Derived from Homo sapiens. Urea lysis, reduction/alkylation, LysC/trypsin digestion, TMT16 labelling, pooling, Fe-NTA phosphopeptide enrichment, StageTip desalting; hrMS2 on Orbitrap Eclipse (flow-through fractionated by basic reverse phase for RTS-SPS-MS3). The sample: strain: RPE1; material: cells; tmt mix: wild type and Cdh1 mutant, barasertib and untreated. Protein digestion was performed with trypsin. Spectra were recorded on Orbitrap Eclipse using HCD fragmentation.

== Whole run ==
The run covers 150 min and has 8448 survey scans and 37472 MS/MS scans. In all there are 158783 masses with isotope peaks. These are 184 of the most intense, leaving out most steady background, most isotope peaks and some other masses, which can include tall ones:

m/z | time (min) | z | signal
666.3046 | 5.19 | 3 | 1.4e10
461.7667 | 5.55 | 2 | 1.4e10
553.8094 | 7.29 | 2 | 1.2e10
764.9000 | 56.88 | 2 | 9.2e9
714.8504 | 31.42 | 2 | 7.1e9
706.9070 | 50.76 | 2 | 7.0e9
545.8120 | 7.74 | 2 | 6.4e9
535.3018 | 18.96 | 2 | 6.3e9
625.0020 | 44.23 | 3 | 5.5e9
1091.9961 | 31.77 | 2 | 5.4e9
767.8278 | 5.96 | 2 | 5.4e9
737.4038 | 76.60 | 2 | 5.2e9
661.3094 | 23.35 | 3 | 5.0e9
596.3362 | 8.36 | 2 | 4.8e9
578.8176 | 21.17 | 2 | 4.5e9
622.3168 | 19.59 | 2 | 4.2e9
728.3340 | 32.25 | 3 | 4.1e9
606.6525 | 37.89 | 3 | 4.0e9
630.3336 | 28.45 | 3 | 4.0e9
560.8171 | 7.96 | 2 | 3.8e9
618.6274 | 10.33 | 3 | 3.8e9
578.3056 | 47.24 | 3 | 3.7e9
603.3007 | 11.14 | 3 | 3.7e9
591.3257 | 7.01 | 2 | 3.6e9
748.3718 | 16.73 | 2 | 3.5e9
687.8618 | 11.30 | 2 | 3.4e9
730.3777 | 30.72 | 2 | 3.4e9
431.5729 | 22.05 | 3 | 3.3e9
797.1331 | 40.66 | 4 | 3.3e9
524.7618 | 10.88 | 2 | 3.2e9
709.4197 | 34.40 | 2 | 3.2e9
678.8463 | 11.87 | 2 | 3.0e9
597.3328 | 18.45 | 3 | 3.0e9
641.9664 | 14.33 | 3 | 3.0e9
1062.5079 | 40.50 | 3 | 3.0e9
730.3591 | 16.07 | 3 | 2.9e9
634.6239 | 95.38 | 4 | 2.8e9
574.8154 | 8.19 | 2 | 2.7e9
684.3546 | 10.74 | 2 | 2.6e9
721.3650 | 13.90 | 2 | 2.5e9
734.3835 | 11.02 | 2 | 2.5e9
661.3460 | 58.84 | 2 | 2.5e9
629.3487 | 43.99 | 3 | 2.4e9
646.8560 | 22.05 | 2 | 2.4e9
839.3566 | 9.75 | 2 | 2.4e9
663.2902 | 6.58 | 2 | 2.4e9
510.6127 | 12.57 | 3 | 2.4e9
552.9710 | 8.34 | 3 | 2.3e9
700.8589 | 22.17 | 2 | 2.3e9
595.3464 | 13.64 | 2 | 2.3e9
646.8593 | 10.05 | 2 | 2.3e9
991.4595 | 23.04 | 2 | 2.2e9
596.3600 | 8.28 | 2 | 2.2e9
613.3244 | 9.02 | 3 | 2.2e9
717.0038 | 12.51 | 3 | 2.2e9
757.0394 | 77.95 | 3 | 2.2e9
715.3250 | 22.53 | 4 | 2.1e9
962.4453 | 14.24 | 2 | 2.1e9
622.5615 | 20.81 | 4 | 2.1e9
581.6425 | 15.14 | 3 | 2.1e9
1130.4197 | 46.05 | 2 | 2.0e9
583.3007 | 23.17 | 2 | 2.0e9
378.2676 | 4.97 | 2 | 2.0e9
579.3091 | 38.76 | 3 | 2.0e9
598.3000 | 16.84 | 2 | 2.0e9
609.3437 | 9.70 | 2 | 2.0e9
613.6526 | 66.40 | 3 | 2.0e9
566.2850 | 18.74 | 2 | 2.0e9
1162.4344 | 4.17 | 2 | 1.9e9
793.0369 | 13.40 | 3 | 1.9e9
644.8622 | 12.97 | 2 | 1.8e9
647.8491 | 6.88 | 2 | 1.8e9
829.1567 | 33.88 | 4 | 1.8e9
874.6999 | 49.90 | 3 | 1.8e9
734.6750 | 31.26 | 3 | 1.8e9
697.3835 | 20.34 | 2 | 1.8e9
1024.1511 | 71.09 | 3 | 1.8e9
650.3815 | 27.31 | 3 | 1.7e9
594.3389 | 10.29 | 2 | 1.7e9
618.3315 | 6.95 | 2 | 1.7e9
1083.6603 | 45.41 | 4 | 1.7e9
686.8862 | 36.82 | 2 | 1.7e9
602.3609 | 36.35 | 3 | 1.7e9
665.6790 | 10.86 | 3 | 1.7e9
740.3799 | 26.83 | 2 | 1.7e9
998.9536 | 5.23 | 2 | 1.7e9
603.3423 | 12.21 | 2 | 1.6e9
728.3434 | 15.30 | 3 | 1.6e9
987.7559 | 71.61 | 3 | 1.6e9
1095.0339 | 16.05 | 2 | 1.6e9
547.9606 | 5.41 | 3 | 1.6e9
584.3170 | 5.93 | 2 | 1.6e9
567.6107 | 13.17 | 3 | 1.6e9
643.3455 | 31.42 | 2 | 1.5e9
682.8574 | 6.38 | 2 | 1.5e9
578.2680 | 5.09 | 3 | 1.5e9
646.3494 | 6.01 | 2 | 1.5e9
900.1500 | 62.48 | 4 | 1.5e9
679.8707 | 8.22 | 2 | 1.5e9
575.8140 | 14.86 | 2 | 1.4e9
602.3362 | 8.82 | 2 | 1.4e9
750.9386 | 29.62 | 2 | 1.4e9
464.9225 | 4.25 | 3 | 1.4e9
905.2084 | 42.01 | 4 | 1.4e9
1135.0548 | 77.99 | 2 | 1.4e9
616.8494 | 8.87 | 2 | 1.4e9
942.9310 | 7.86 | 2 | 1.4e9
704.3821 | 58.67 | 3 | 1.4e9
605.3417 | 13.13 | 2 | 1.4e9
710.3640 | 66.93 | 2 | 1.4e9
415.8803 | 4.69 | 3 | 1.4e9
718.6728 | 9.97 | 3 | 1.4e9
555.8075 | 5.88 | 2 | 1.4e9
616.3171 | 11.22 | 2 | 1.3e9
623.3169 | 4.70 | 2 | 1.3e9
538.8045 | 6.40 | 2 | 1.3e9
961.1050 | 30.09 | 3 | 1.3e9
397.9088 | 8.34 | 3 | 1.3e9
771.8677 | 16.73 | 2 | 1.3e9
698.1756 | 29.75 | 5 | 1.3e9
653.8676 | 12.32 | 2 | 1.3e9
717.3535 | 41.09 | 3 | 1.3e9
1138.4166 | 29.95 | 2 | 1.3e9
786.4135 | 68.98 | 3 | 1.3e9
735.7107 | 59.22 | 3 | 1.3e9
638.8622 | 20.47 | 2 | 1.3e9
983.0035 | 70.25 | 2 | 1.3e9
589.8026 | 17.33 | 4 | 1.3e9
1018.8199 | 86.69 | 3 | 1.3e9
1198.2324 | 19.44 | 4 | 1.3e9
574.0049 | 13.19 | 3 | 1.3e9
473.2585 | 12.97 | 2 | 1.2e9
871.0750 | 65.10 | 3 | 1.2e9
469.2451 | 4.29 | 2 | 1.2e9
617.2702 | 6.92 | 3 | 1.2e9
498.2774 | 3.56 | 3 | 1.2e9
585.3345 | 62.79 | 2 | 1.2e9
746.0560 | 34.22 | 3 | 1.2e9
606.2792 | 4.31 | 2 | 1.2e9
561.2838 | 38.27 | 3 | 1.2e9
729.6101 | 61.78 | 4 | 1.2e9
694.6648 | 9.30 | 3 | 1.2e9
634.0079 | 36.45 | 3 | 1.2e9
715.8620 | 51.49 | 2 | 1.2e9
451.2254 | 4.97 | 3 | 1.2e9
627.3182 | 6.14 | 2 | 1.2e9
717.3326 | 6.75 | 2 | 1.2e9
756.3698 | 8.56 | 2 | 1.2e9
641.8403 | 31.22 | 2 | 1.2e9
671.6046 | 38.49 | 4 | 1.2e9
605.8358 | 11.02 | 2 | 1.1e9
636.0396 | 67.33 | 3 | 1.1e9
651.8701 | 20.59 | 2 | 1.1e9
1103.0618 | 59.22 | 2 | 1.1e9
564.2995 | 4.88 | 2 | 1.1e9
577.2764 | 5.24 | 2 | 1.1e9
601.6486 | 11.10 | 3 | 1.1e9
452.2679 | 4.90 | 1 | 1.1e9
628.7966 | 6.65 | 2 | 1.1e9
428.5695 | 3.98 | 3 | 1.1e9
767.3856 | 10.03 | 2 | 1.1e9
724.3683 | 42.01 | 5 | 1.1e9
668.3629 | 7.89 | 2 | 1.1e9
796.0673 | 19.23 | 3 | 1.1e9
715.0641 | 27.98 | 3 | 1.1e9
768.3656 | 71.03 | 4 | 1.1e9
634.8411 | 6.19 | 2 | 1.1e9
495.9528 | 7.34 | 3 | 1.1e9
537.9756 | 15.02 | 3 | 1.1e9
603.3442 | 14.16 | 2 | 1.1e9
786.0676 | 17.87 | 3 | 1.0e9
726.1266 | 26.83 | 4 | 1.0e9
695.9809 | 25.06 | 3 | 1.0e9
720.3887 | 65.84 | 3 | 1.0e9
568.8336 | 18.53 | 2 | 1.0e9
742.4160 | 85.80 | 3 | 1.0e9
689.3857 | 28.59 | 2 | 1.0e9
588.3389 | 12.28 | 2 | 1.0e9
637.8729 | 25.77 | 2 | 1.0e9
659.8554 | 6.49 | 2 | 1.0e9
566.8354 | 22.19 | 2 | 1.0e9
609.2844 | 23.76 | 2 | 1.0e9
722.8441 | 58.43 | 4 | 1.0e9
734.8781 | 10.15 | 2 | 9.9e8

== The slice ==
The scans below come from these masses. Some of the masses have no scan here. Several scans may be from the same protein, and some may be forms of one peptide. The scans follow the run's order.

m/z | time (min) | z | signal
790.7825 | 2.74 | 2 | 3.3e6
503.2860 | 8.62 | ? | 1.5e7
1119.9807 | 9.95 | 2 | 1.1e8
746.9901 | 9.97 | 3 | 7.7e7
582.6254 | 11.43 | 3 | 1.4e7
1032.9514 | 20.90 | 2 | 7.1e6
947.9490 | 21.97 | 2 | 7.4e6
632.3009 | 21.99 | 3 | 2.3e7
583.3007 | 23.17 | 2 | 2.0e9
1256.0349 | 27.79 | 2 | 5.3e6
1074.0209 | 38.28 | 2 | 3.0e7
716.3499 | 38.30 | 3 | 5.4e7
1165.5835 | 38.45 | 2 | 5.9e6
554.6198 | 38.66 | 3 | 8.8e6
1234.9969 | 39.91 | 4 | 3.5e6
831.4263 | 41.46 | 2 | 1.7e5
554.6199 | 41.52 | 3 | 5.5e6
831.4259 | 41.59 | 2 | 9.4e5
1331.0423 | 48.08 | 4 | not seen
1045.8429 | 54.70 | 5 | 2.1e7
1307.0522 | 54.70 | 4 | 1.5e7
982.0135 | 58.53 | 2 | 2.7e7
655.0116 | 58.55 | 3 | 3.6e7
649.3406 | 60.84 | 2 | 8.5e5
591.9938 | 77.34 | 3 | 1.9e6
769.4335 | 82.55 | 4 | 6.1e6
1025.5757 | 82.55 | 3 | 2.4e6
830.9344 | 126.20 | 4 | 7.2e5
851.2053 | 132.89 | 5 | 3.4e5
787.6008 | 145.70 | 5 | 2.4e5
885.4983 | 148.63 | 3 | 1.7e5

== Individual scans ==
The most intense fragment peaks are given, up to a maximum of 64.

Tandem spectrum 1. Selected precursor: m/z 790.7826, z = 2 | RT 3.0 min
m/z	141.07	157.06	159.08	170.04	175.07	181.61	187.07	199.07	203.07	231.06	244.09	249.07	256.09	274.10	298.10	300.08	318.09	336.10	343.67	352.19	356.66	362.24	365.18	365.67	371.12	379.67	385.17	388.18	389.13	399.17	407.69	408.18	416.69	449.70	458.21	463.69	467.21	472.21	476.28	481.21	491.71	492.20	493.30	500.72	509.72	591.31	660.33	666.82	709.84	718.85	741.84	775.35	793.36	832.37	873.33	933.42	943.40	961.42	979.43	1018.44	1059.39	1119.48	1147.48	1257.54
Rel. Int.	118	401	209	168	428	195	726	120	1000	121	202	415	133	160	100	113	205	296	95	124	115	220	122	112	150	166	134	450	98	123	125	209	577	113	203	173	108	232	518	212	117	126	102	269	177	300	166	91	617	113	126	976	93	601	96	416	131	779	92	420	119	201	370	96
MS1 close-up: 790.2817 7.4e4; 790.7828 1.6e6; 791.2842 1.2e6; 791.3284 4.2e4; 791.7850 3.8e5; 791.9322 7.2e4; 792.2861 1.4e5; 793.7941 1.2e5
Peak labels:
249.07 y2 +DD
336.10 y3 +S
362.24 b1 +(tmtpro)-G
476.28 b2 +N
591.31 b3 +D
873.33 b5 +S(ph)D
1059.39 b7 +GE
231.06 y2-H2O
318.09 y3-H2O
660.33 b4-H3PO4
775.35 b5-H3PO4
832.37 b6-H3PO4
961.42 b7-H3PO4
1018.44 b8-H3PO4
1147.48 b9-H3PO4
244.09 int(GEG)
256.09 int(GES-H2O)
274.10 int(GES)
389.13 int(GESD)
Ranking: {"(tmtpro)-GNDS(ph)DGEGESDD": "99%"}
Protein: Vacuolar protein sorting-associated protein 4B (VPS4B, O75351)

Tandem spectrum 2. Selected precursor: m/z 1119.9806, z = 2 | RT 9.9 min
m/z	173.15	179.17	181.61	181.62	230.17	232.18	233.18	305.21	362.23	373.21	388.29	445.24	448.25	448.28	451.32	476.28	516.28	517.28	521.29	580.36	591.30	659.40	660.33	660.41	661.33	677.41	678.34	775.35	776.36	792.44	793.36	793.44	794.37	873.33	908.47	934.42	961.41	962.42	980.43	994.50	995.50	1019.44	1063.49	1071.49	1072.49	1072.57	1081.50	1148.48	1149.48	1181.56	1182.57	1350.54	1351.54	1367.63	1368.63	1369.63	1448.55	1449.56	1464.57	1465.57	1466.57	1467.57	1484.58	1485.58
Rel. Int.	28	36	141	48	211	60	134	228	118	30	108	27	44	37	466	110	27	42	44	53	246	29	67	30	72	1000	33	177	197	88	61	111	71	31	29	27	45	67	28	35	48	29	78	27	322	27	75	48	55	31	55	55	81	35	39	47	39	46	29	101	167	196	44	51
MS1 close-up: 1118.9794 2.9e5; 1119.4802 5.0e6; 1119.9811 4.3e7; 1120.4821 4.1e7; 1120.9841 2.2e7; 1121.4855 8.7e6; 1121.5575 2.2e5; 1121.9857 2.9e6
Compared with scan 1, the neutral mass is about 658.40 Da heavier. Recurring here: scan 1's b1, b2, b3 and b5. Shifted by that mass: that scan's y3 to 994.50 (y6 here).
Peak labels:
451.32 y1 +K(tmtpro)
580.36 y2 +E
677.41 y3 +P
792.44 y4 +D
994.50 y6 +SD
362.23 b1 +(tmtpro)-G
476.28 b2 +N
591.30 b3 +D
873.33 b5 +S(ph)D
659.40 y3-H2O
660.33 b4-H3PO4
775.35 b5-H3PO4
961.41 b7-H3PO4
1464.57 b12-H3PO4
448.28 a2
305.21 intact tag
Ranking: {"(tmtpro)-GNDS(ph)DGEGESDDPEK(tmtpro)": "95%", "(tmtpro)-GNDSDGEGES(ph)DDPEK(tmtpro)": "5%"}
Too few site-determining ions to place the modification firmly.
Protein: Vacuolar protein sorting-associated protein 4B (VPS4B, O75351)

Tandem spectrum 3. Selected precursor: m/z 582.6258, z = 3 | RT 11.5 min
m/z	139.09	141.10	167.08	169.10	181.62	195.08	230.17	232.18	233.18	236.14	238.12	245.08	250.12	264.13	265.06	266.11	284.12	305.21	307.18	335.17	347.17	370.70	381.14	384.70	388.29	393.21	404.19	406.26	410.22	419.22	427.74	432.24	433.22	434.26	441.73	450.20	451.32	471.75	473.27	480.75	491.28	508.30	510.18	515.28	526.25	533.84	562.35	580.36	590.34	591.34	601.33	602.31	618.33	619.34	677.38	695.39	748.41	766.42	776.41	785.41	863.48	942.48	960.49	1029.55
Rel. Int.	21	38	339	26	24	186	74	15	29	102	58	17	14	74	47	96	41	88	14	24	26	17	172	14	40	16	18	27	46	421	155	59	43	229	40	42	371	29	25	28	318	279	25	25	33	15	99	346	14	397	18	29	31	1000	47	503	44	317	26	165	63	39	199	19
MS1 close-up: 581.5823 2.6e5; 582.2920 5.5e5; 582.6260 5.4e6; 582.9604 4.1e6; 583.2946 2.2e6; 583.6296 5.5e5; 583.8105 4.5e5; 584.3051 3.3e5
Peak labels:
451.32 y1 +K(tmtpro)
580.36 y2 +E
695.39 y3 +D
766.42 y4 +A
863.48 y5 +P
432.24 y5²⁺
434.26 b1 +(tmtpro)-E
491.28 b2 +G
619.34 b3 +Q
562.35 y2-H2O
677.38 y3-H2O
748.41 y4-H2O
1029.55 y7-H3PO4
515.28 y7-H3PO4²⁺
473.27 b2-H2O
601.33 b3-H2O
602.31 b3-NH3
785.41 b5-H3PO4
406.26 a1
591.34 a3
141.10 int(PA-CO)
169.10 int(PA)
245.08 int(DE)
265.06 int(PS(ph))
284.12 int(PAD)
305.21 intact tag
Ranking: {"(tmtpro)-EGQPS(ph)PADEK(tmtpro)": "99%"}
Protein: Vacuolar protein sorting-associated protein 4B (VPS4B, O75351)

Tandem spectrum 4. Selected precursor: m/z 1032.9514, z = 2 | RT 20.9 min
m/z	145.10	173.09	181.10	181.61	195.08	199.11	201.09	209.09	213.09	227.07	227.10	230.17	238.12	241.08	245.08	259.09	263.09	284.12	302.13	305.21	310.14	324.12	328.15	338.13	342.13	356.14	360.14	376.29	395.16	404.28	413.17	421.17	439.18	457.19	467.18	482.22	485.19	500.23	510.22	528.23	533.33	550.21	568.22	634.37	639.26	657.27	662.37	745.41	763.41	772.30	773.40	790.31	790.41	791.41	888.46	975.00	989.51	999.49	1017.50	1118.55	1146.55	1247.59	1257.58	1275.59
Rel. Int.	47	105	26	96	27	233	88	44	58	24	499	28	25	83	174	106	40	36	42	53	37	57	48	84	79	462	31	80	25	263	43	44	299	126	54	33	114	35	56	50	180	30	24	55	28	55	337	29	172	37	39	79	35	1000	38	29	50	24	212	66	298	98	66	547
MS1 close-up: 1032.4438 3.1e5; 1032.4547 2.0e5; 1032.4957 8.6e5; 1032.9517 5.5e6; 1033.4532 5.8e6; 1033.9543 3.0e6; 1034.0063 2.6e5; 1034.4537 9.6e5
Peak labels:
263.09 y2 +ED
790.31 y7
404.28 b1 +(tmtpro)-V
533.33 b2 +E
662.37 b3 +E
791.41 b4 +E
888.46 b5 +P
1017.50 b6 +E
1146.55 b7 +E
1275.59 b8 +E
245.08 y2-H2O
772.30 y7-H2O
773.40 b4-H2O
999.49 b6-H2O
1257.58 b8-H2O
376.29 a1
634.37 a3
763.41 a4
989.51 a6
1118.55 a7
1247.59 a8
145.10 int(TA-CO)
173.09 int(TA)
199.11 int(EP-CO)
201.09 int(AE)
209.09 int(EP-H2O)
227.10 int(EP)
241.08 int(EE-H2O)
259.09 int(EE)
284.12 int(ETA-H2O)
302.13 int(ETA)
338.13 int(EEP-H2O)
342.13 int(EET-H2O)
356.14 int(EEP)
360.14 int(EET)
457.19 int(PEET)
485.19 int(EEEP)
528.23 int(PEETA)
657.27 int(PEETAE)
305.21 intact tag
Ranking: {"(tmtpro)-VEEEPEEEPEETAED": "99%"}
Protein: Endoplasmin (HSP90B1, P14625)

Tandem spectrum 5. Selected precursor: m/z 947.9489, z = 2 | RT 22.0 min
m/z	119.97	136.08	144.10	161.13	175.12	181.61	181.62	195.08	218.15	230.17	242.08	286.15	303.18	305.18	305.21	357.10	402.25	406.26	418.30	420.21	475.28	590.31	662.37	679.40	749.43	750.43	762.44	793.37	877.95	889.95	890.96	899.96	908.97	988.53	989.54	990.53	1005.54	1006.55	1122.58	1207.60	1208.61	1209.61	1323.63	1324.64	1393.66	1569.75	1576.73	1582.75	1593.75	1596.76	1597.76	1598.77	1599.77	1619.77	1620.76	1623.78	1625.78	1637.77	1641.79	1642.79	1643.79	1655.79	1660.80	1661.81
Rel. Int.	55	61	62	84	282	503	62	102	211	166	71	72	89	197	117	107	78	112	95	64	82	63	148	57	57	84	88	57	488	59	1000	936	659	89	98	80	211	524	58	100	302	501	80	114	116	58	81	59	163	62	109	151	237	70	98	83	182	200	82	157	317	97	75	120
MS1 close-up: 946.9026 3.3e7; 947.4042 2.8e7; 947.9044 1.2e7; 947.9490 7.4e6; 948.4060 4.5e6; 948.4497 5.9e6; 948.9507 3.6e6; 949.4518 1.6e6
Peak labels:
175.12 y1 +R
303.18 y2 +Q
402.25 y3 +V
749.43 y6 +AYL
1005.54 y8 +QQ
1207.60 y10 +SD
406.26 b1 +(tmtpro)-T
286.15 y2-NH3
988.53 y8-NH3
475.28 b2-H3PO4
590.31 b3-H3PO4
136.08 Y immonium
305.21 intact tag
989.54 y8-NH3 13C
Ranking: {"(tmtpro)-TS(ph)DSDQQAYLVQR": "85%", "something else": "15%"}
Protein: Optineurin (OPTN, Q96CV9)

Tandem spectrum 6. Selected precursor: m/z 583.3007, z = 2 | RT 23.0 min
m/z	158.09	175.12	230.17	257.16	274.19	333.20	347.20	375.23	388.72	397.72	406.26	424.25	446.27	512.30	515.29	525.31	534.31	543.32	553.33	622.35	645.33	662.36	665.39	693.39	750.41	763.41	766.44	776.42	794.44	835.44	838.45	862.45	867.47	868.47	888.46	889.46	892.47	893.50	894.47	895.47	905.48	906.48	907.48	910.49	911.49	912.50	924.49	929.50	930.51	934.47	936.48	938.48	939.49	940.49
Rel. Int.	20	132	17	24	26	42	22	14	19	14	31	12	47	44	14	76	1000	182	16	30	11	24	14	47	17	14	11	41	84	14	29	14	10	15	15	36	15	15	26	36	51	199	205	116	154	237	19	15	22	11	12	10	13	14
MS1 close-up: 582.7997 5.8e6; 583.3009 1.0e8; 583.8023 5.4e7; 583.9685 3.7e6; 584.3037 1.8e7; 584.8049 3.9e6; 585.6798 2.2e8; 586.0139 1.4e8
Peak labels:
175.12 y1 +R
274.19 y2 +V
375.23 y3 +T
446.27 y4 +A
406.26 b1 +(tmtpro)-T
553.33 b2 +F
158.09 y1-NH3
257.16 y2-NH3
515.29 y5-H3PO4
662.36 y6-H3PO4
622.35 b3-H3PO4
693.39 b4-H3PO4
794.44 b5-H3PO4
893.50 b6-H3PO4
534.31 p-H3PO4²⁺
Ranking: {"(tmtpro)-TFS(ph)ATVR": "99%"}
Protein: Calcium-regulated heat-stable protein 1 (CARHSP1, Q9Y2V2)

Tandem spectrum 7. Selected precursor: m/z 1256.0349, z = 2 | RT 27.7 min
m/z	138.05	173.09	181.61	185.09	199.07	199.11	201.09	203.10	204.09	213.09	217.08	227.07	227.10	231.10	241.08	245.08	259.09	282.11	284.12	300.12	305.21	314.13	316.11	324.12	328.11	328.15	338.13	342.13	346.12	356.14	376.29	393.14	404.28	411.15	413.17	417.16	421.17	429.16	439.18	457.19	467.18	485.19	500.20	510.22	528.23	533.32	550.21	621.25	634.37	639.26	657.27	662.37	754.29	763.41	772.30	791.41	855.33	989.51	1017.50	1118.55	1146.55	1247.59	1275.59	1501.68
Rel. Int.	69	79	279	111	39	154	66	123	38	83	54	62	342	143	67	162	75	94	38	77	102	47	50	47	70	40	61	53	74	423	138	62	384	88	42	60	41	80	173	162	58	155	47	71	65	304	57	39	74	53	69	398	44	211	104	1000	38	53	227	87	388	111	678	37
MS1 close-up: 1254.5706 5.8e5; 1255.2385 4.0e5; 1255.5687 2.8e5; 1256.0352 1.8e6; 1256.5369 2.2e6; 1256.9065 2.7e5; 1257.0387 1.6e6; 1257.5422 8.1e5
Relative to scan 4, this peptide measures about 446.17 Da heavier. Recurring here: scan 4's b1, b2, b3, b4, b6, b7 and b8.
Peak labels:
404.28 b1 +(tmtpro)-V
533.32 b2 +E
662.37 b3 +E
791.41 b4 +E
1017.50 b6 +PE
1146.55 b7 +E
1275.59 b8 +E
1501.68 b10 +PE
245.08 y2-H2O
346.12 y3-H2O
376.29 a1
634.37 a3
763.41 a4
989.51 a6
1118.55 a7
1247.59 a8
173.09 int(TA)
185.09 int(TT-H2O)
199.07 int(DT-H2O)
199.11 int(EP-CO)
201.09 int(AE)
203.10 int(TT)
213.09 int(ET-H2O)
217.08 int(DT)
227.10 int(EP)
231.10 int(ET)
241.08 int(EE-H2O)
259.09 int(EE)
316.11 int(AED)
338.13 int(EEP-H2O)
356.14 int(EEP)
417.16 int(TAED)
457.19 int(PEET)
485.19 int(EEEP)
528.23 int(PEETA)
657.27 int(PEETAE)
305.21 intact tag
Ranking: {"(tmtpro)-VEEEPEEEPEETAEDTTED": "90%"}
Protein: Endoplasmin (HSP90B1, P14625)

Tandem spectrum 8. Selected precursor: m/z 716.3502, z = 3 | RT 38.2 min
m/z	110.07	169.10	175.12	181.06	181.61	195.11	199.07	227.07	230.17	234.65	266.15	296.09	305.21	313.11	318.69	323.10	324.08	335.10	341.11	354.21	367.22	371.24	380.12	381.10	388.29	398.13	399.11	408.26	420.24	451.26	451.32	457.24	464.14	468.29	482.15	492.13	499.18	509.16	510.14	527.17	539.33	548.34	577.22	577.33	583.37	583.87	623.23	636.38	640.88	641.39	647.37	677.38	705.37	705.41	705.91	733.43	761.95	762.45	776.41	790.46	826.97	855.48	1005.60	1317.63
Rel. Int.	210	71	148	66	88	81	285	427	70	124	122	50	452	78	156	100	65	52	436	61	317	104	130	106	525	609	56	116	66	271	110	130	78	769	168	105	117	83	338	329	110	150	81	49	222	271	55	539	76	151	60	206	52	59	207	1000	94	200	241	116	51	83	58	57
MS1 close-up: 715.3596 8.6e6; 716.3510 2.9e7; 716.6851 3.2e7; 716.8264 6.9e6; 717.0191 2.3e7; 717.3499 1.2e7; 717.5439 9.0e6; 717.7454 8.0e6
Peak labels:
175.12 y1 +R
371.24 y3 +PV
468.29 y4 +P
234.65 y4²⁺
539.33 y5 +A
636.38 y6 +P
318.69 y6²⁺
733.43 y7 +P
367.22 y7²⁺
583.37 y8²⁺ +K(tmtpro)
640.88 y9²⁺ +D
705.41 y10²⁺ +E
761.95 y11²⁺ +L
354.21 y3-NH3
451.26 y4-NH3
227.07 b2-H3PO4
341.11 b3-H3PO4
398.13 b4-H3PO4
527.17 b5-H3PO4
169.10 int(PA)
195.11 int(PP)
266.15 int(PPA)
548.34 int(DK(tmtpro))
677.38 int(EDK(tmtpro))
790.46 int(LEDK(tmtpro))
305.21 intact tag
583.87 y8²⁺ 13C
Ranking: {"(ac)-S(ph)DNGELEDK(tmtpro)PPAPPVR": "99%"}
Protein: Serine/threonine-protein kinase PAK 2 (PAK2, Q13177)

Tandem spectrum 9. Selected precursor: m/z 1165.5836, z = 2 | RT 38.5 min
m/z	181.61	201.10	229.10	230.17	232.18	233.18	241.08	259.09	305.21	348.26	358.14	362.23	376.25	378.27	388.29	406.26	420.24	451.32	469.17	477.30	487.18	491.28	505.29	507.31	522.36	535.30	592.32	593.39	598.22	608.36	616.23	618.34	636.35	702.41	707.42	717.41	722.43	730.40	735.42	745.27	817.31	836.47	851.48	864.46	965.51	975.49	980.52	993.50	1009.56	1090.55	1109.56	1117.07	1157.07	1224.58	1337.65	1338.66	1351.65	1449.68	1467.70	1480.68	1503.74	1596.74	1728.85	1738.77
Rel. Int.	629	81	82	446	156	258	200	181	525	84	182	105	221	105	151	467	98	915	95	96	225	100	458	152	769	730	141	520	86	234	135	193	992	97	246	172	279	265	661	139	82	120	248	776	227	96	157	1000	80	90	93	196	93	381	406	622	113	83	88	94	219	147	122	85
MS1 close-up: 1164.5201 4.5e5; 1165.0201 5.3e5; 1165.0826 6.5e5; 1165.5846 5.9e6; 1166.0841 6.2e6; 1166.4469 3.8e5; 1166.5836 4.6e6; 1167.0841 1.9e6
Peak labels:
451.32 y1 +K(tmtpro)
522.36 y2 +A
593.39 y3 +A
722.43 y4 +E
851.48 y5 +E
980.52 y6 +E
1109.56 y7 +E
1337.65 y9 +PM
406.26 b1 +(tmtpro)-T
535.30 b2 +E
636.35 b3 +T
735.42 b4 +V
864.46 b5 +E
993.50 b6 +E
1090.55 b7 +P
618.34 b3-H2O
717.41 b4-H2O
975.49 b6-H2O
378.27 a1
507.31 a2
608.36 a3
707.42 a4
836.47 a5
965.51 a6
1157.07 p-NH3²⁺
201.10 int(PM-CO)
229.10 int(PM)
241.08 int(EE-H2O)
259.09 int(EE)
358.14 int(EPM)
487.18 int(EEPM)
616.23 int(PMEEE)
745.27 int(PMEEEE)
305.21 intact tag
1338.66 y9 13C
Ranking: {"(tmtpro)-TETVEEPMEEEEAAK(tmtpro)": "99%"}
Protein: Endoplasmin (HSP90B1, P14625)

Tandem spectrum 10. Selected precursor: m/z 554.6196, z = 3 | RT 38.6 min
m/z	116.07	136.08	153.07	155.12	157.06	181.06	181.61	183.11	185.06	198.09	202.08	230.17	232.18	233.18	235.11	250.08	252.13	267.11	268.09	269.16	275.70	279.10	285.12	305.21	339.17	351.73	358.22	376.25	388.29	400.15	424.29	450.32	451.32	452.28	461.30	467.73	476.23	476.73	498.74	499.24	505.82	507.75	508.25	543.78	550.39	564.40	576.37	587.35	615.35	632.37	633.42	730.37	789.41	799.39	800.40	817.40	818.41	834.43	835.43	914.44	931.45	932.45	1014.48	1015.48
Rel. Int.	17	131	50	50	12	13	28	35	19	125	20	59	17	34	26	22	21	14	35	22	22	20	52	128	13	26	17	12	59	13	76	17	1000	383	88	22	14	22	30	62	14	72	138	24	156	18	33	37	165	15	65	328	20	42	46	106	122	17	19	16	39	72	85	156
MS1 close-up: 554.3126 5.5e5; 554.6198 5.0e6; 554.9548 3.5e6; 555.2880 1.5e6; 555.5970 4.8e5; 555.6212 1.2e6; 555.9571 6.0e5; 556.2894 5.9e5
Peak labels:
451.32 y1 +K(tmtpro)
550.39 y2 +V
275.70 y2²⁺
452.28 b1 +(tmtpro)-F
615.35 b2 +Y
730.37 b3 +D
817.40 b4 +S
931.45 b5 +N
633.42 y3-H3PO4
799.39 b4-H2O
1014.48 b6-H3PO4
424.29 a1
587.35 a2
789.41 a4
202.08 int(SN)
279.10 int(YD)
136.08 Y immonium
305.21 intact tag
Ranking: {"(tmtpro)-FYDSNT(ph)VK(tmtpro)": "99%"}
Protein: Serine/threonine-protein kinase PAK 2 (PAK2, Q13177)

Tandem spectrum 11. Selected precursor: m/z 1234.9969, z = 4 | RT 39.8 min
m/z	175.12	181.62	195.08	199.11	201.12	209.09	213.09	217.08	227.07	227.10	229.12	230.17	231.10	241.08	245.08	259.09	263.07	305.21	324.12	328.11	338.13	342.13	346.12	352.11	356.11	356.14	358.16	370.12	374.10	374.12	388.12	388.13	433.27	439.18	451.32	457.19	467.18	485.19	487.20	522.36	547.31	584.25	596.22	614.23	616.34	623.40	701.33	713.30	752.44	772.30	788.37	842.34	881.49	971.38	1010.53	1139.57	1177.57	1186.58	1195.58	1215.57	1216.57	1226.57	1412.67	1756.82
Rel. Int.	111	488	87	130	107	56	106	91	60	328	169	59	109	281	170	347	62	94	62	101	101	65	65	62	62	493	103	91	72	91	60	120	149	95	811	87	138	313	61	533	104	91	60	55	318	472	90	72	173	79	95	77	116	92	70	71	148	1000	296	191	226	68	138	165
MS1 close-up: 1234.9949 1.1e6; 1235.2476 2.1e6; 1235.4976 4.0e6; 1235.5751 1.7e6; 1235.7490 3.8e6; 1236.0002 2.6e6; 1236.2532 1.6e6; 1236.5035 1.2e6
Peak labels:
451.32 y1 +K(tmtpro)
522.36 y2 +A
623.40 y3 +T
752.44 y4 +E
881.49 y5 +E
1010.53 y6 +E
1139.57 y7 +E
1412.67 y10 +GTD
229.12 b2 +VE
358.16 b3 +E
487.20 b4 +E
584.25 b5 +P
713.30 b6 +E
842.34 b7 +E
971.38 b8 +E
201.12 a2
328.11 int(EDT-H2O)
338.13 int(EEP-H2O)
346.12 int(EDT)
356.11 int(EDE-H2O)
356.14 int(EEP)
370.12 int(EEE-H2O)
374.12 int(EDE)
388.13 int(EEE)
457.19 int(PEET)
485.19 int(EEEP)
305.21 intact tag
Ranking: {"VEEEPEEEPEETAEDTTEDTEQDEDEEM(ox)DVGTDEEEETAK(tmtpro)": "90%"}
Protein: Endoplasmin (HSP90B1, P14625)

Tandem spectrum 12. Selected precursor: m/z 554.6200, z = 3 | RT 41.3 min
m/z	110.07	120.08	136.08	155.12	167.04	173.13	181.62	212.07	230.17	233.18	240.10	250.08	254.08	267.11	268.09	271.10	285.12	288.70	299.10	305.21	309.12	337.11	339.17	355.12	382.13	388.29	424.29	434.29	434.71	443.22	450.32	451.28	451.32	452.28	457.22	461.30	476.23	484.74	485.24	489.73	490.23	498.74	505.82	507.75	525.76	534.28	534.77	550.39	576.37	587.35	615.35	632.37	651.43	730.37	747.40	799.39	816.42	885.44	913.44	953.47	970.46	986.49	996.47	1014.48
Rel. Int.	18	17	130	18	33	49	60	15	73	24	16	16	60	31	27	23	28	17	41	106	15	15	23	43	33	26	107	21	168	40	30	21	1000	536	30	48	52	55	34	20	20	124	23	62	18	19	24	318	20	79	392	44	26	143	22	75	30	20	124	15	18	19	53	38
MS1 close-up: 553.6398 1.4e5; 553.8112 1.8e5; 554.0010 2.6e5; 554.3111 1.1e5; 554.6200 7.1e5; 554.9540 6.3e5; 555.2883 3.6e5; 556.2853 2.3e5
Same precursor as scan 10, but 3 min later. A modification may sit on another residue here, which would move the fragments between the two sites. Recurring here: scan 10's b1, b2, b3, y1 and y2.
Peak labels:
451.32 y1 +K(tmtpro)
550.39 y2 +V
651.43 y3 +T
452.28 b1 +(tmtpro)-F
615.35 b2 +Y
730.37 b3 +D
434.29 y1-NH3
799.39 b4-H3PO4
913.44 b5-H3PO4
1014.48 b6-H3PO4
424.29 a1
587.35 a2
120.08 F immonium
136.08 Y immonium
305.21 intact tag
Ranking: {"(tmtpro)-FYDS(ph)NTVK(tmtpro)": "99%"}
Protein: Serine/threonine-protein kinase PAK 2 (PAK2, Q13177)

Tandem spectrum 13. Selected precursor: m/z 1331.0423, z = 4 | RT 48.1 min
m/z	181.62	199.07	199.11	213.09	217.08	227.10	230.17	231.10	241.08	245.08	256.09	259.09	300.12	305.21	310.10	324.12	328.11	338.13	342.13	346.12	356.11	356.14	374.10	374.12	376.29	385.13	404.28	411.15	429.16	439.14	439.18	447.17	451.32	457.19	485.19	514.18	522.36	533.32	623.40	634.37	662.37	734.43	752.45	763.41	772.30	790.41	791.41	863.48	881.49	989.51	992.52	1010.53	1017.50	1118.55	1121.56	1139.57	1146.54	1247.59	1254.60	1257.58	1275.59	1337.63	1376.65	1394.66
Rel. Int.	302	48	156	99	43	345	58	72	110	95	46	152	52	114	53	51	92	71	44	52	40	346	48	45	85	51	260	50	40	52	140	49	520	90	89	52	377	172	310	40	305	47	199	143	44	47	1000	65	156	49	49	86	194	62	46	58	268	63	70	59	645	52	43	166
Against scan 11, this peptide measures about 384.18 Da heavier. Recurring here: scan 11's y1, y2, y3, y4, y5, y6 and y7.
Peak labels:
451.32 y1 +K(tmtpro)
522.36 y2 +A
623.40 y3 +T
752.45 y4 +E
881.49 y5 +E
1010.53 y6 +E
1139.57 y7 +E
1254.60 y8 +D
404.28 b1 +(tmtpro)-V
533.32 b2 +E
662.37 b3 +E
791.41 b4 +E
1017.50 b6 +PE
1146.54 b7 +E
1275.59 b8 +E
734.43 y4-H2O
863.48 y5-H2O
992.52 y6-H2O
1121.56 y7-H2O
1337.63 y9-H3PO4
1394.66 y10-H3PO4
1257.58 b8-H2O
376.29 a1
634.37 a3
763.41 a4
989.51 a6
1118.55 a7
1247.59 a8
199.07 int(DT-H2O)
199.11 int(EP-CO)
213.09 int(ET-H2O)
217.08 int(DT)
227.10 int(EP)
231.10 int(ET)
241.08 int(EE-H2O)
245.08 int(ED)
259.09 int(EE)
328.11 int(EDT-H2O)
338.13 int(EEP-H2O)
346.12 int(EDT)
356.11 int(EDE-H2O)
356.14 int(EEP)
374.12 int(EDE)
447.17 int(EDTT)
457.19 int(PEET)
485.19 int(EEEP)
305.21 intact tag
Ranking: {"(tmtpro)-VEEEPEEEPEETAEDTTEDTEQDEDEEM(ox)DVGT(ph)DEEEETAK(tmtpro)": "60%", "(tmtpro)-VEEEPEEEPEET(ph)AEDTTEDTEQDEDEEM(ox)DVGTDEEEETAK(tmtpro)": "5%", "(tmtpro)-VEEEPEEEPEETAEDT(ph)TEDTEQDEDEEM(ox)DVGTDEEEETAK(tmtpro)": "5%", "(tmtpro)-VEEEPEEEPEETAEDTT(ph)EDTEQDEDEEM(ox)DVGTDEEEETAK(tmtpro)": "5%", "something else": "25%"}
Too few site-determining ions to place the modification firmly.
Protein: Endoplasmin (HSP90B1, P14625)

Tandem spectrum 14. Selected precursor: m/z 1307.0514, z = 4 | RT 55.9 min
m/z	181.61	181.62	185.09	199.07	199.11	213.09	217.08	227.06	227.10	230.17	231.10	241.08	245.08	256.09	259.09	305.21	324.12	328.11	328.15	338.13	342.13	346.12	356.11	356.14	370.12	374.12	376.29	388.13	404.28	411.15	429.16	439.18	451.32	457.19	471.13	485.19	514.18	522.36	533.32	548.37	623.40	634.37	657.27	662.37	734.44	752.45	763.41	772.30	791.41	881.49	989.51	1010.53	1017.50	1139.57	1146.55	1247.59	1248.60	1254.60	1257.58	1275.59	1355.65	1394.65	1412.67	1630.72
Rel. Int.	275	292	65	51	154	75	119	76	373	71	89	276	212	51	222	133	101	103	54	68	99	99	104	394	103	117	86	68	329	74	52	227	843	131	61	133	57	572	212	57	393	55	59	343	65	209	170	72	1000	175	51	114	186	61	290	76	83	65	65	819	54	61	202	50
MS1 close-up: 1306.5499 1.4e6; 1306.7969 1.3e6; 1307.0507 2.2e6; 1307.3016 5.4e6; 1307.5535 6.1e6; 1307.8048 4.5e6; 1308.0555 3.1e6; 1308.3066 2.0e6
Compared with scan 11, this peptide measures about 288.22 Da heavier. The peaks in common include scan 11's y1, y2, y3, y4, y5, y6, y7 and y10.
Peak labels:
451.32 y1 +K(tmtpro)
522.36 y2 +A
623.40 y3 +T
752.45 y4 +E
881.49 y5 +E
1010.53 y6 +E
1139.57 y7 +E
1254.60 y8 +D
1355.65 y9 +T
1412.67 y10 +G
404.28 b1 +(tmtpro)-V
533.32 b2 +E
662.37 b3 +E
791.41 b4 +E
1017.50 b6 +PE
1146.55 b7 +E
1275.59 b8 +E
1630.72 b11 +PEE
734.44 y4-H2O
1394.65 y10-H2O
1257.58 b8-H2O
376.29 a1
634.37 a3
763.41 a4
989.51 a6
1247.59 a8
199.07 int(DT-H2O)
199.11 int(EP-CO)
213.09 int(ET-H2O)
217.08 int(DT)
227.06 int(ED-H2O)
227.10 int(EP)
231.10 int(ET)
241.08 int(EE-H2O)
245.08 int(ED)
259.09 int(EE)
328.11 int(EDT-H2O)
338.13 int(EEP-H2O)
346.12 int(EDT)
356.11 int(EDE-H2O)
356.14 int(EEP)
370.12 int(EEE-H2O)
374.12 int(EDE)
388.13 int(EEE)
457.19 int(PEET)
485.19 int(EEEP)
657.27 int(PEETAE)
305.21 intact tag
1248.60 a8 13C
Ranking: {"(tmtpro)-VEEEPEEEPEETAEDTTEDTEQDEDEEMDVGTDEEEETAK(tmtpro)": "90%"}
Protein: Endoplasmin (HSP90B1, P14625)

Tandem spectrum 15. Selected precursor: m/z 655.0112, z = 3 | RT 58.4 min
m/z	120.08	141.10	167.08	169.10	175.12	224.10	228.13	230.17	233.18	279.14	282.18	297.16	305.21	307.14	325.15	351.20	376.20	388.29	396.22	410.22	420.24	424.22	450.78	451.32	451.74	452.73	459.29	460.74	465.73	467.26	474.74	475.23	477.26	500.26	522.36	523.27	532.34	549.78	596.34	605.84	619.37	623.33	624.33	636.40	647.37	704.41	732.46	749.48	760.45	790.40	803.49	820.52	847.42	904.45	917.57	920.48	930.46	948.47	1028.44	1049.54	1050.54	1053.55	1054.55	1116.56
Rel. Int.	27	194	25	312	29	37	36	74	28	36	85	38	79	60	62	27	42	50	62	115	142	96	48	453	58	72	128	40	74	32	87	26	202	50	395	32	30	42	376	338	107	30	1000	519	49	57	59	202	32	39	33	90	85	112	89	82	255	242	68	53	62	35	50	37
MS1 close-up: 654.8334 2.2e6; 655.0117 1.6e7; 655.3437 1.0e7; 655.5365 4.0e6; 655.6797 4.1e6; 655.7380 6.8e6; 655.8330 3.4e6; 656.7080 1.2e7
Peak labels:
451.32 y1 +K(tmtpro)
522.36 y2 +A
636.40 y3 +N
749.48 y4 +L
820.52 y5 +A
917.57 y6 +P
459.29 y6²⁺
420.24 b1 +(tmtpro)-D
477.26 b2 +G
624.33 b3 +F
619.37 y3-NH3
732.46 y4-NH3
803.49 y5-NH3
450.78 y6-NH3²⁺
790.40 b5-H3PO4
847.42 b6-H3PO4
948.47 b7-H3PO4
1028.44 b7-H2O
1116.56 b9-H3PO4
596.34 a3
141.10 int(PA-CO)
169.10 int(PA)
228.13 int(LN)
282.18 int(PAL)
396.22 int(PALN)
467.26 int(PALNA)
120.08 F immonium
305.21 intact tag
Ranking: {"(tmtpro)-DGFPS(ph)GTPALNAK(tmtpro)": "98%"}
Protein: Serine/threonine-protein kinase PAK 2 (PAK2, Q13177)

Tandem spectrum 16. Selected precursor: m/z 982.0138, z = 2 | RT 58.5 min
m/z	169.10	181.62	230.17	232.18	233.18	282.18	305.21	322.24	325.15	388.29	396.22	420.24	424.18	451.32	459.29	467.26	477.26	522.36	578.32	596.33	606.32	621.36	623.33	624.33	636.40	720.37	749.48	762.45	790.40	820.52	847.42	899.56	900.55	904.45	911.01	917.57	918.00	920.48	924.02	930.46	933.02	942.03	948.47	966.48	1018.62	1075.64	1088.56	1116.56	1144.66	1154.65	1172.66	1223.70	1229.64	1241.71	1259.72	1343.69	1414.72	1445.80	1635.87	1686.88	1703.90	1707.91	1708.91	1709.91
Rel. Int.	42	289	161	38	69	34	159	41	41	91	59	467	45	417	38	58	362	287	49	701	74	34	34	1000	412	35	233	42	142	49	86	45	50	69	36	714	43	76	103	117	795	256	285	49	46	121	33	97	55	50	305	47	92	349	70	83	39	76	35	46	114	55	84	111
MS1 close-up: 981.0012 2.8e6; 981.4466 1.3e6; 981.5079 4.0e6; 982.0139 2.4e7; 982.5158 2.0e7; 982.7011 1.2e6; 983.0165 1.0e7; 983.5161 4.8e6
The same neutral mass as scan 15, at another charge and at about the same time. Shared peaks include scan 15's b3, y1, y2, y3, y4, y5, y6 and y6²⁺.
Peak labels:
451.32 y1 +K(tmtpro)
522.36 y2 +A
636.40 y3 +N
749.48 y4 +L
820.52 y5 +A
917.57 y6 +P
459.29 y6²⁺
1018.62 y7 +T
1075.64 y8 +G
420.24 b1 +(tmtpro)-D
477.26 b2 +G
624.33 b3 +F
900.55 y6-NH3
1144.66 y9-H3PO4
1241.71 y10-H3PO4
621.36 y10-H3PO4²⁺
1445.80 y12-H3PO4
606.32 b3-H2O
790.40 b5-H3PO4
847.42 b6-H3PO4
948.47 b7-H3PO4
1116.56 b9-H3PO4
1229.64 b10-H3PO4
1343.69 b11-H3PO4
1414.72 b12-H3PO4
596.33 a3
933.02 p-H3PO4²⁺
169.10 int(PA)
282.18 int(PAL)
396.22 int(PALN)
467.26 int(PALNA)
305.21 intact tag
Ranking: {"(tmtpro)-DGFPS(ph)GTPALNAK(tmtpro)": "99%"}
Protein: Serine/threonine-protein kinase PAK 2 (PAK2, Q13177)

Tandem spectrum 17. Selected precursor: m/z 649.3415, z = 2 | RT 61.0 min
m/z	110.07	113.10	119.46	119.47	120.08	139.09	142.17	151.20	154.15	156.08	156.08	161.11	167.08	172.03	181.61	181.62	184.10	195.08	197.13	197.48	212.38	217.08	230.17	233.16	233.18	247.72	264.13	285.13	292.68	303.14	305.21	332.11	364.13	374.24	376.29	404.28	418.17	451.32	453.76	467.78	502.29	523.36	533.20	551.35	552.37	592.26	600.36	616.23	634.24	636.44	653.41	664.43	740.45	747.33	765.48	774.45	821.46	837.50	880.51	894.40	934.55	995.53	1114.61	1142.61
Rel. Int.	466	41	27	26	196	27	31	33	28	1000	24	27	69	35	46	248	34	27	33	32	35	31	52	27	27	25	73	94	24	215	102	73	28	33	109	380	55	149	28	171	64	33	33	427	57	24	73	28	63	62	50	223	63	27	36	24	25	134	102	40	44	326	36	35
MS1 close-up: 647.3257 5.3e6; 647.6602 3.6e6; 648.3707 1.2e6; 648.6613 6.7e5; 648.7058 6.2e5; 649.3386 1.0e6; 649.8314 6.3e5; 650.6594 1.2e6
Peak labels:
156.08 y1 +H
303.14 y2 +F
418.17 y3 +D
533.20 y4 +D
634.24 y5 +T
747.33 y6 +I
894.40 y7 +F
404.28 b1 +(tmtpro)-V
551.35 b2 +F
664.43 b3 +I
765.48 b4 +T
880.51 b5 +D
995.53 b6 +D
1142.61 b7 +F
285.13 y2-H2O
616.23 y5-H2O
376.29 a1
523.36 a2
636.44 a3
1114.61 a7
217.08 int(TD)
332.11 int(TDD)
110.07 H immonium
120.08 F immonium
305.21 intact tag
Ranking: {"(tmtpro)-VFITDDFH": "99%"}
Protein: Endoplasmin (HSP90B1, P14625)

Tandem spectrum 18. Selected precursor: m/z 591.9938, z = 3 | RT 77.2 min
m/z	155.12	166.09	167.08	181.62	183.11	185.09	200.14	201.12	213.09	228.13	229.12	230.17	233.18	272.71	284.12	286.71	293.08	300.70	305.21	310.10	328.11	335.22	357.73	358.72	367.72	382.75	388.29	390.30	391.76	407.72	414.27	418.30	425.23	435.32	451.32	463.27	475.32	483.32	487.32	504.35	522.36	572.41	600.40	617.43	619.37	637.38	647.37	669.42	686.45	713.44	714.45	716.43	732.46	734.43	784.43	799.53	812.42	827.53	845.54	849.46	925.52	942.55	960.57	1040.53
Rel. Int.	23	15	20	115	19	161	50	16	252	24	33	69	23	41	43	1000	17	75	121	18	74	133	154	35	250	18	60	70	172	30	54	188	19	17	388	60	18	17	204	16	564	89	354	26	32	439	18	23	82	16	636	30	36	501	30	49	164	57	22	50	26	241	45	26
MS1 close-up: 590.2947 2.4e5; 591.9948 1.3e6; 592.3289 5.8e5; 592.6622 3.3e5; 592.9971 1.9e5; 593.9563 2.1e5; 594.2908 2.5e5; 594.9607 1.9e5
Peak labels:
451.32 y1 +K(tmtpro)
522.36 y2 +A
637.38 y3 +D
734.43 y4 +P
367.72 y4²⁺
849.46 y5 +D
425.23 y5²⁺
418.30 b1 +(tmtpro)-L
812.42 b4 +S(ph)LN
1040.53 b6 +ID
504.35 y2-H2O
619.37 y3-H2O
716.43 y4-H2O
358.72 y4-H2O²⁺
487.32 b2-H3PO4
600.40 b3-H3PO4
714.45 b4-H3PO4
827.53 b5-H3PO4
942.55 b6-H3PO4
390.30 a1
784.43 a4
185.09 int(DP-CO)
200.14 int(LN-CO)
201.12 int(ID-CO)
213.09 int(DP)
228.13 int(LN)
229.12 int(ID)
284.12 int(PDA)
328.11 int(DPD)
305.21 intact tag
Ranking: {"(tmtpro)-LS(ph)LNIDPDAK(tmtpro)": "99%"}
Protein: Endoplasmin (HSP90B1, P14625)

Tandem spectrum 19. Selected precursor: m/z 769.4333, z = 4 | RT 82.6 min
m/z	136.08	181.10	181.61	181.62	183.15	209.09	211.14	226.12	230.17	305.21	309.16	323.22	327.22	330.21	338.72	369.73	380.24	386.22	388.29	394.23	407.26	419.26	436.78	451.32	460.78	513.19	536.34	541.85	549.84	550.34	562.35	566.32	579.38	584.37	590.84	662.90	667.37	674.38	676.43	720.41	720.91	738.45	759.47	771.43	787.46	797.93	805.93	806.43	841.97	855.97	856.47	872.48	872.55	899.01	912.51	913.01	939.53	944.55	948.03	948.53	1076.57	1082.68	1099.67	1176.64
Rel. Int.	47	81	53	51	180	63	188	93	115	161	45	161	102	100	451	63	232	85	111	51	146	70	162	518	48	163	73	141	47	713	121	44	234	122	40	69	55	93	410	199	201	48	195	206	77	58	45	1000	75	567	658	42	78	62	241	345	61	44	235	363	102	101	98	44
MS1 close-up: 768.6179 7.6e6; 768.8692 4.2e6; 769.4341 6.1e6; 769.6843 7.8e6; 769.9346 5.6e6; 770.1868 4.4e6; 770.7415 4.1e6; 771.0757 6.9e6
Peak labels:
451.32 y1 +K(tmtpro)
579.38 y2 +Q
676.43 y3 +P
338.72 y3²⁺
590.84 y7²⁺
419.26 b1 +(tmtpro)-N
566.32 b2 +F
667.37 b3 +T
1099.67 b4 +K(tmtpro)
550.34 b4²⁺
662.90 b6²⁺ +PQ
720.41 b7²⁺ +D
806.43 b9²⁺ +GD
855.97 b10²⁺ +V
912.51 b11²⁺ +I
948.03 b12²⁺ +A
562.35 y2-NH3
330.21 y3-NH3²⁺
759.47 y4-H3PO4
380.24 y4-H3PO4²⁺
872.55 y5-H3PO4
436.78 y5-H3PO4²⁺
1082.68 y7-H3PO4
541.85 y7-H3PO4²⁺
674.38 y9-NH3²⁺
797.93 b9-NH3²⁺
183.15 int(PL-CO)
211.14 int(PL)
226.12 int(PQ)
513.19 int(PQDGD)
305.21 intact tag
720.91 b7²⁺ 13C
856.47 b10²⁺ 13C
913.01 b11²⁺ 13C
948.53 b12²⁺ 13C
Ranking: {"(tmtpro)-NFTK(tmtpro)PQDGDVIAPLIT(ph)PQK(tmtpro)": "99%"}
Protein: Deoxynucleoside triphosphate triphosphohydrolase SAMHD1 (SAMHD1, Q9Y3Z3)

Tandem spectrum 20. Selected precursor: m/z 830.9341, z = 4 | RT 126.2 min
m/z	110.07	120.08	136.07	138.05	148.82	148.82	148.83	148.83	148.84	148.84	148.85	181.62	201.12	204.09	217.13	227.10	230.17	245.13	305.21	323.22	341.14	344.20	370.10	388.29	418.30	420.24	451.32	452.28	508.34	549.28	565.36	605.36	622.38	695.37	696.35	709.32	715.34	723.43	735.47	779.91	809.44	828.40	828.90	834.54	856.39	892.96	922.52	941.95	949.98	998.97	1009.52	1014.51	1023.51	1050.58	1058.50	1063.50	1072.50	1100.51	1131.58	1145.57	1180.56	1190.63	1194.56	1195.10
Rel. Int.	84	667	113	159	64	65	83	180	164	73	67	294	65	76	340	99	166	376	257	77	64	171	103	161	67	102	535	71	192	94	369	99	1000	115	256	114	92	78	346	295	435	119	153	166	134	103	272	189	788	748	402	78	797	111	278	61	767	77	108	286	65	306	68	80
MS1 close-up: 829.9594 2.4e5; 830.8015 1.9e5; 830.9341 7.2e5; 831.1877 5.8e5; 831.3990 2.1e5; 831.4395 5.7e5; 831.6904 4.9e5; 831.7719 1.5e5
Peak labels:
451.32 y1 +K(tmtpro)
565.36 y2 +N
622.38 y3 +G
735.47 y4 +L
834.54 y5 +V
420.24 b1 +(tmtpro)-D
549.28 b2 +E
696.35 b3 +F
809.44 b4 +L
922.52 b5 +I
1050.58 b6 +Q
828.90 b11²⁺
941.95 b13²⁺ +PE
998.97 b14²⁺ +N
1072.50 b15²⁺ +F
1194.56 b17²⁺ +PF
605.36 y3-NH3
1190.63 b8-H3PO4
779.91 b11-H3PO4²⁺
892.96 b13-H3PO4²⁺
949.98 b14-H3PO4²⁺
1023.51 b15-H3PO4²⁺
1063.50 b15-H2O²⁺
1145.57 b17-H3PO4²⁺
1195.10 b18-H3PO4²⁺
217.13 int(FP-CO)
227.10 int(PE)
245.13 int(FP)
341.14 int(PEN)
344.20 int(PFV)
709.32 int(PRDPEN)
120.08 F immonium
305.21 intact tag
Ranking: {"(tmtpro)-DEFLIQAS(ph)PRDPENFPFVVLGNK(tmtpro)": "99%"}
Protein: Ras-related protein Rab-7a (RAB7A, P51149)

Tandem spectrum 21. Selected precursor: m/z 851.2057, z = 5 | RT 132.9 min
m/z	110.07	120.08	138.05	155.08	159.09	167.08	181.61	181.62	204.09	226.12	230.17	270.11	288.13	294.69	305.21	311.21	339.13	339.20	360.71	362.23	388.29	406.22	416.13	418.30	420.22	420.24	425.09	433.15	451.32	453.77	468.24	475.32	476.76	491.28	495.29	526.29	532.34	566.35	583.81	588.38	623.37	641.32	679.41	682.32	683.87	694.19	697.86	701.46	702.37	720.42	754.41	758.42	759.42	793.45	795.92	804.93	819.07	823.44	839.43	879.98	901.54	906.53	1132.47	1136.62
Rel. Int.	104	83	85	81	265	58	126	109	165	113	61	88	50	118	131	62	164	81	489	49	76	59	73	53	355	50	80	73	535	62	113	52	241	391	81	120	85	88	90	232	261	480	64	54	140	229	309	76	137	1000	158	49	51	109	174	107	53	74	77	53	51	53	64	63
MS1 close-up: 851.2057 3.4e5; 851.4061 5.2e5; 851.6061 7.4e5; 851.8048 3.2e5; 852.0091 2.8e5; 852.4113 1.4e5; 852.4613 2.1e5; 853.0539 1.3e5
Peak labels:
451.32 y1 +K(tmtpro)
566.35 y2 +D
623.37 y3 +G
720.42 y4 +P
360.71 y4²⁺
491.28 b2 +(tmtpro)-AD
702.37 b4 +PN
839.43 b5 +H
420.22 b5²⁺
476.76 b6²⁺ +L
526.29 b7²⁺ +V
583.81 b8²⁺ +D
641.32 b9²⁺ +D
697.86 b10²⁺ +L
754.41 b11²⁺ +L
468.24 b6-NH3²⁺
795.92 b12-H3PO4²⁺
155.08 int(PG)
226.12 int(PGA)
270.11 int(PGD)
288.13 int(TW)
339.20 int(PGAI)
433.15 int(WMD)
110.07 H immonium
159.09 W immonium
305.21 intact tag
Ranking: {"(tmtpro)-ADPNHLVDDLLT(ph)PC(cam)SPGDPGAIEMTWMDVPGDK(tmtpro)": "40%", "(tmtpro)-ADPNHLVDDLLTPC(cam)S(ph)PGDPGAIEMTWMDVPGDK(tmtpro)": "40%", "something else": "20%"}
Too few site-determining ions to place the modification firmly.
Protein: Vacuolar protein sorting-associated protein 4B (VPS4B, O75351)

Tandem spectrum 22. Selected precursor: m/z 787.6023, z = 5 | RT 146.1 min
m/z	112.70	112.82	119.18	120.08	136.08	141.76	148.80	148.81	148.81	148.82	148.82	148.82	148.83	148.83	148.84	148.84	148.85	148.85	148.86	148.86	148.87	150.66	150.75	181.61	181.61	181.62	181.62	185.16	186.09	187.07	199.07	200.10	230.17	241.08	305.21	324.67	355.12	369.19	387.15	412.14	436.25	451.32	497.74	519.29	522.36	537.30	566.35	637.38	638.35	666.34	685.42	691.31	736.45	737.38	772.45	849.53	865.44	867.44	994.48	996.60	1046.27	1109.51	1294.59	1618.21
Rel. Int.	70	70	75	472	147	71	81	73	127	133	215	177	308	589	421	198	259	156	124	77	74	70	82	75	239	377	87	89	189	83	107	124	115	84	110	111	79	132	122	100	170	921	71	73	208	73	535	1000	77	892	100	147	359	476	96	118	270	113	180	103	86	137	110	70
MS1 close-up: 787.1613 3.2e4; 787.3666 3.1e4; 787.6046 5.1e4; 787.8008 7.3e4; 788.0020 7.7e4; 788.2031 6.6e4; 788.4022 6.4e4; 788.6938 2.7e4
Peak labels:
451.32 y1 +K(tmtpro)
566.35 y2 +D
637.38 y3 +A
736.45 y4 +V
849.53 y5 +L
996.60 y6 +F
436.25 b1 +(tmtpro)-M
537.30 b2 +T
666.34 b3 +E
737.38 b4 +A
865.44 b5 +Q
994.48 b6 +E
1109.51 b7 +D
1294.59 b9 +GQ
519.29 b2-H2O
638.35 a3
186.09 int(GQ)
187.07 int(AD)
200.10 int(AQ)
120.08 F immonium
136.08 Y immonium
305.21 intact tag
Ranking: {"(tmtpro)-MTEAQEDGQSTSELIGQFGVGFYSAFLVADK(tmtpro)": "90%"}
Protein: Endoplasmin (HSP90B1, P14625)

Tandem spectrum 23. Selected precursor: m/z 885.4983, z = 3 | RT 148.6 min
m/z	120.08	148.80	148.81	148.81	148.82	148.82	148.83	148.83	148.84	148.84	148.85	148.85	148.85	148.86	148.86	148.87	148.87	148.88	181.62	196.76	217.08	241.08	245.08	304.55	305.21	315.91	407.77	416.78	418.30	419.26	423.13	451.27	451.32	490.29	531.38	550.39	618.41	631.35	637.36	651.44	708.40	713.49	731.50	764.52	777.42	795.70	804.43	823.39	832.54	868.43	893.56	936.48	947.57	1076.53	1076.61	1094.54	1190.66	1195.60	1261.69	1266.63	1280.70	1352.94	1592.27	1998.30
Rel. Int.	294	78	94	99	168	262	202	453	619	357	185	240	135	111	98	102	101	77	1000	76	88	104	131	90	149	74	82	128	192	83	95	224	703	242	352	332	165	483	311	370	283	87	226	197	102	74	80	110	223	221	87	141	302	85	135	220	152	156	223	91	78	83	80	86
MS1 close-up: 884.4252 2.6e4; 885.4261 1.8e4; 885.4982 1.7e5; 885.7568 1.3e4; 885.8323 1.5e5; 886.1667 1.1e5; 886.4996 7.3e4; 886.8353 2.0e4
Peak labels:
451.32 y1 +K(tmtpro)
550.39 y2 +V
651.44 y3 +T
764.52 y4 +L
893.56 y5 +E
1280.70 y9
418.30 b1 +(tmtpro)-L
531.38 b2 +I
618.41 b3 +S
731.50 b4 +L
832.54 b5 +T
947.57 b6 +D
1076.61 b7 +E
1190.66 b8 +N
1261.69 b9 +A
713.49 b4-H2O
305.21 intact tag
Ranking: {"(tmtpro)-LISLTDENALSGNEELTVK(tmtpro)": "99%"}
Protein: Endoplasmin (HSP90B1, P14625)

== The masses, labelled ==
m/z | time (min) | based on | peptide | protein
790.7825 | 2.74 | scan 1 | (tmtpro)-GNDS(ph)DGEGESDD | VPS4B
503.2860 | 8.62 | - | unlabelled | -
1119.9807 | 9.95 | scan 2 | (tmtpro)-GNDS(ph)DGEGESDDPEK(tmtpro) (site uncertain) | VPS4B
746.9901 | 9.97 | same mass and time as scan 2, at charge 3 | (tmtpro)-GNDS(ph)DGEGESDDPEK(tmtpro) (site uncertain) | VPS4B
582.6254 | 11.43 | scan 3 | (tmtpro)-EGQPS(ph)PADEK(tmtpro) | VPS4B
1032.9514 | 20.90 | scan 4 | (tmtpro)-VEEEPEEEPEETAED | HSP90B1
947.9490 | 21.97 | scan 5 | (tmtpro)-TS(ph)DSDQQAYLVQR | OPTN
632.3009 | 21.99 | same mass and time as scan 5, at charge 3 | (tmtpro)-TS(ph)DSDQQAYLVQR | OPTN
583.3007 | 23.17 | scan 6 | (tmtpro)-TFS(ph)ATVR | CARHSP1
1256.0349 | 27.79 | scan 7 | (tmtpro)-VEEEPEEEPEETAEDTTED | HSP90B1
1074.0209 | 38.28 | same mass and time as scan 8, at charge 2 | (ac)-S(ph)DNGELEDK(tmtpro)PPAPPVR | PAK2
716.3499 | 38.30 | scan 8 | (ac)-S(ph)DNGELEDK(tmtpro)PPAPPVR | PAK2
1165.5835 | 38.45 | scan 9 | (tmtpro)-TETVEEPMEEEEAAK(tmtpro) | HSP90B1
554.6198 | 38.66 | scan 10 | (tmtpro)-FYDSNT(ph)VK(tmtpro) | PAK2
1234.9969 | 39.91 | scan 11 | VEEEPEEEPEETAEDTTEDTEQDEDEEM(ox)DVGTDEEEETAK(tmtpro) | HSP90B1
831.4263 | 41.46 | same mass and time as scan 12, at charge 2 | (tmtpro)-FYDS(ph)NTVK(tmtpro) | PAK2
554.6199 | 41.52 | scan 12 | (tmtpro)-FYDS(ph)NTVK(tmtpro) | PAK2
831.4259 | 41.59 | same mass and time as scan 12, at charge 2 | (tmtpro)-FYDS(ph)NTVK(tmtpro) | PAK2
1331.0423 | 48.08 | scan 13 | (tmtpro)-VEEEPEEEPEETAEDTTEDTEQDEDEEM(ox)DVGT(ph)DEEEETAK(tmtpro) (site uncertain) | HSP90B1
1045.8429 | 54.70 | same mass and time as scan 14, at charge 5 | (tmtpro)-VEEEPEEEPEETAEDTTEDTEQDEDEEMDVGTDEEEETAK(tmtpro) | HSP90B1
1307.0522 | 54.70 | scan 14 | (tmtpro)-VEEEPEEEPEETAEDTTEDTEQDEDEEMDVGTDEEEETAK(tmtpro) | HSP90B1
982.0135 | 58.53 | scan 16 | (tmtpro)-DGFPS(ph)GTPALNAK(tmtpro) | PAK2
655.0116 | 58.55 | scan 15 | (tmtpro)-DGFPS(ph)GTPALNAK(tmtpro) | PAK2
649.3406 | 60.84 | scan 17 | (tmtpro)-VFITDDFH | HSP90B1
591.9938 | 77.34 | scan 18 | (tmtpro)-LS(ph)LNIDPDAK(tmtpro) | HSP90B1
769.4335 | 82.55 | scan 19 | (tmtpro)-NFTK(tmtpro)PQDGDVIAPLIT(ph)PQK(tmtpro) | SAMHD1
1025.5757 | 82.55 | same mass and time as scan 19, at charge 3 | (tmtpro)-NFTK(tmtpro)PQDGDVIAPLIT(ph)PQK(tmtpro) | SAMHD1
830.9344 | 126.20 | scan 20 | (tmtpro)-DEFLIQAS(ph)PRDPENFPFVVLGNK(tmtpro) | RAB7A
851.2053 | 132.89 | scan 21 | (tmtpro)-ADPNHLVDDLLT(ph)PC(cam)SPGDPGAIEMTWMDVPGDK(tmtpro) (site uncertain) | VPS4B
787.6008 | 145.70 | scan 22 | (tmtpro)-MTEAQEDGQSTSELIGQFGVGFYSAFLVADK(tmtpro) | HSP90B1
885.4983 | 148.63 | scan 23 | (tmtpro)-LISLTDENALSGNEELTVK(tmtpro) | HSP90B1

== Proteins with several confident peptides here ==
- Scans 1, 2, 3 and 21: 4 peptides of Vacuolar protein sorting-associated protein 4B (VPS4B, O75351). These scans cover residues 89-113 and 371-403 of its 444 residues.
- Scans 4, 7, 9, 11, 13, 14, 17, 18, 22 and 23: 8 peptides of Endoplasmin (HSP90B1, P14625). These scans cover residues 117-135, 178-208, 286-300, 416-423 and 745-794 of its 803 residues.
- Scans 8, 10, 12, 15 and 16: 3 peptides of Serine/threonine-protein kinase PAK 2 (PAK2, Q13177). These scans cover residues 2-17, 129-136 and 148-160 of its 524 residues.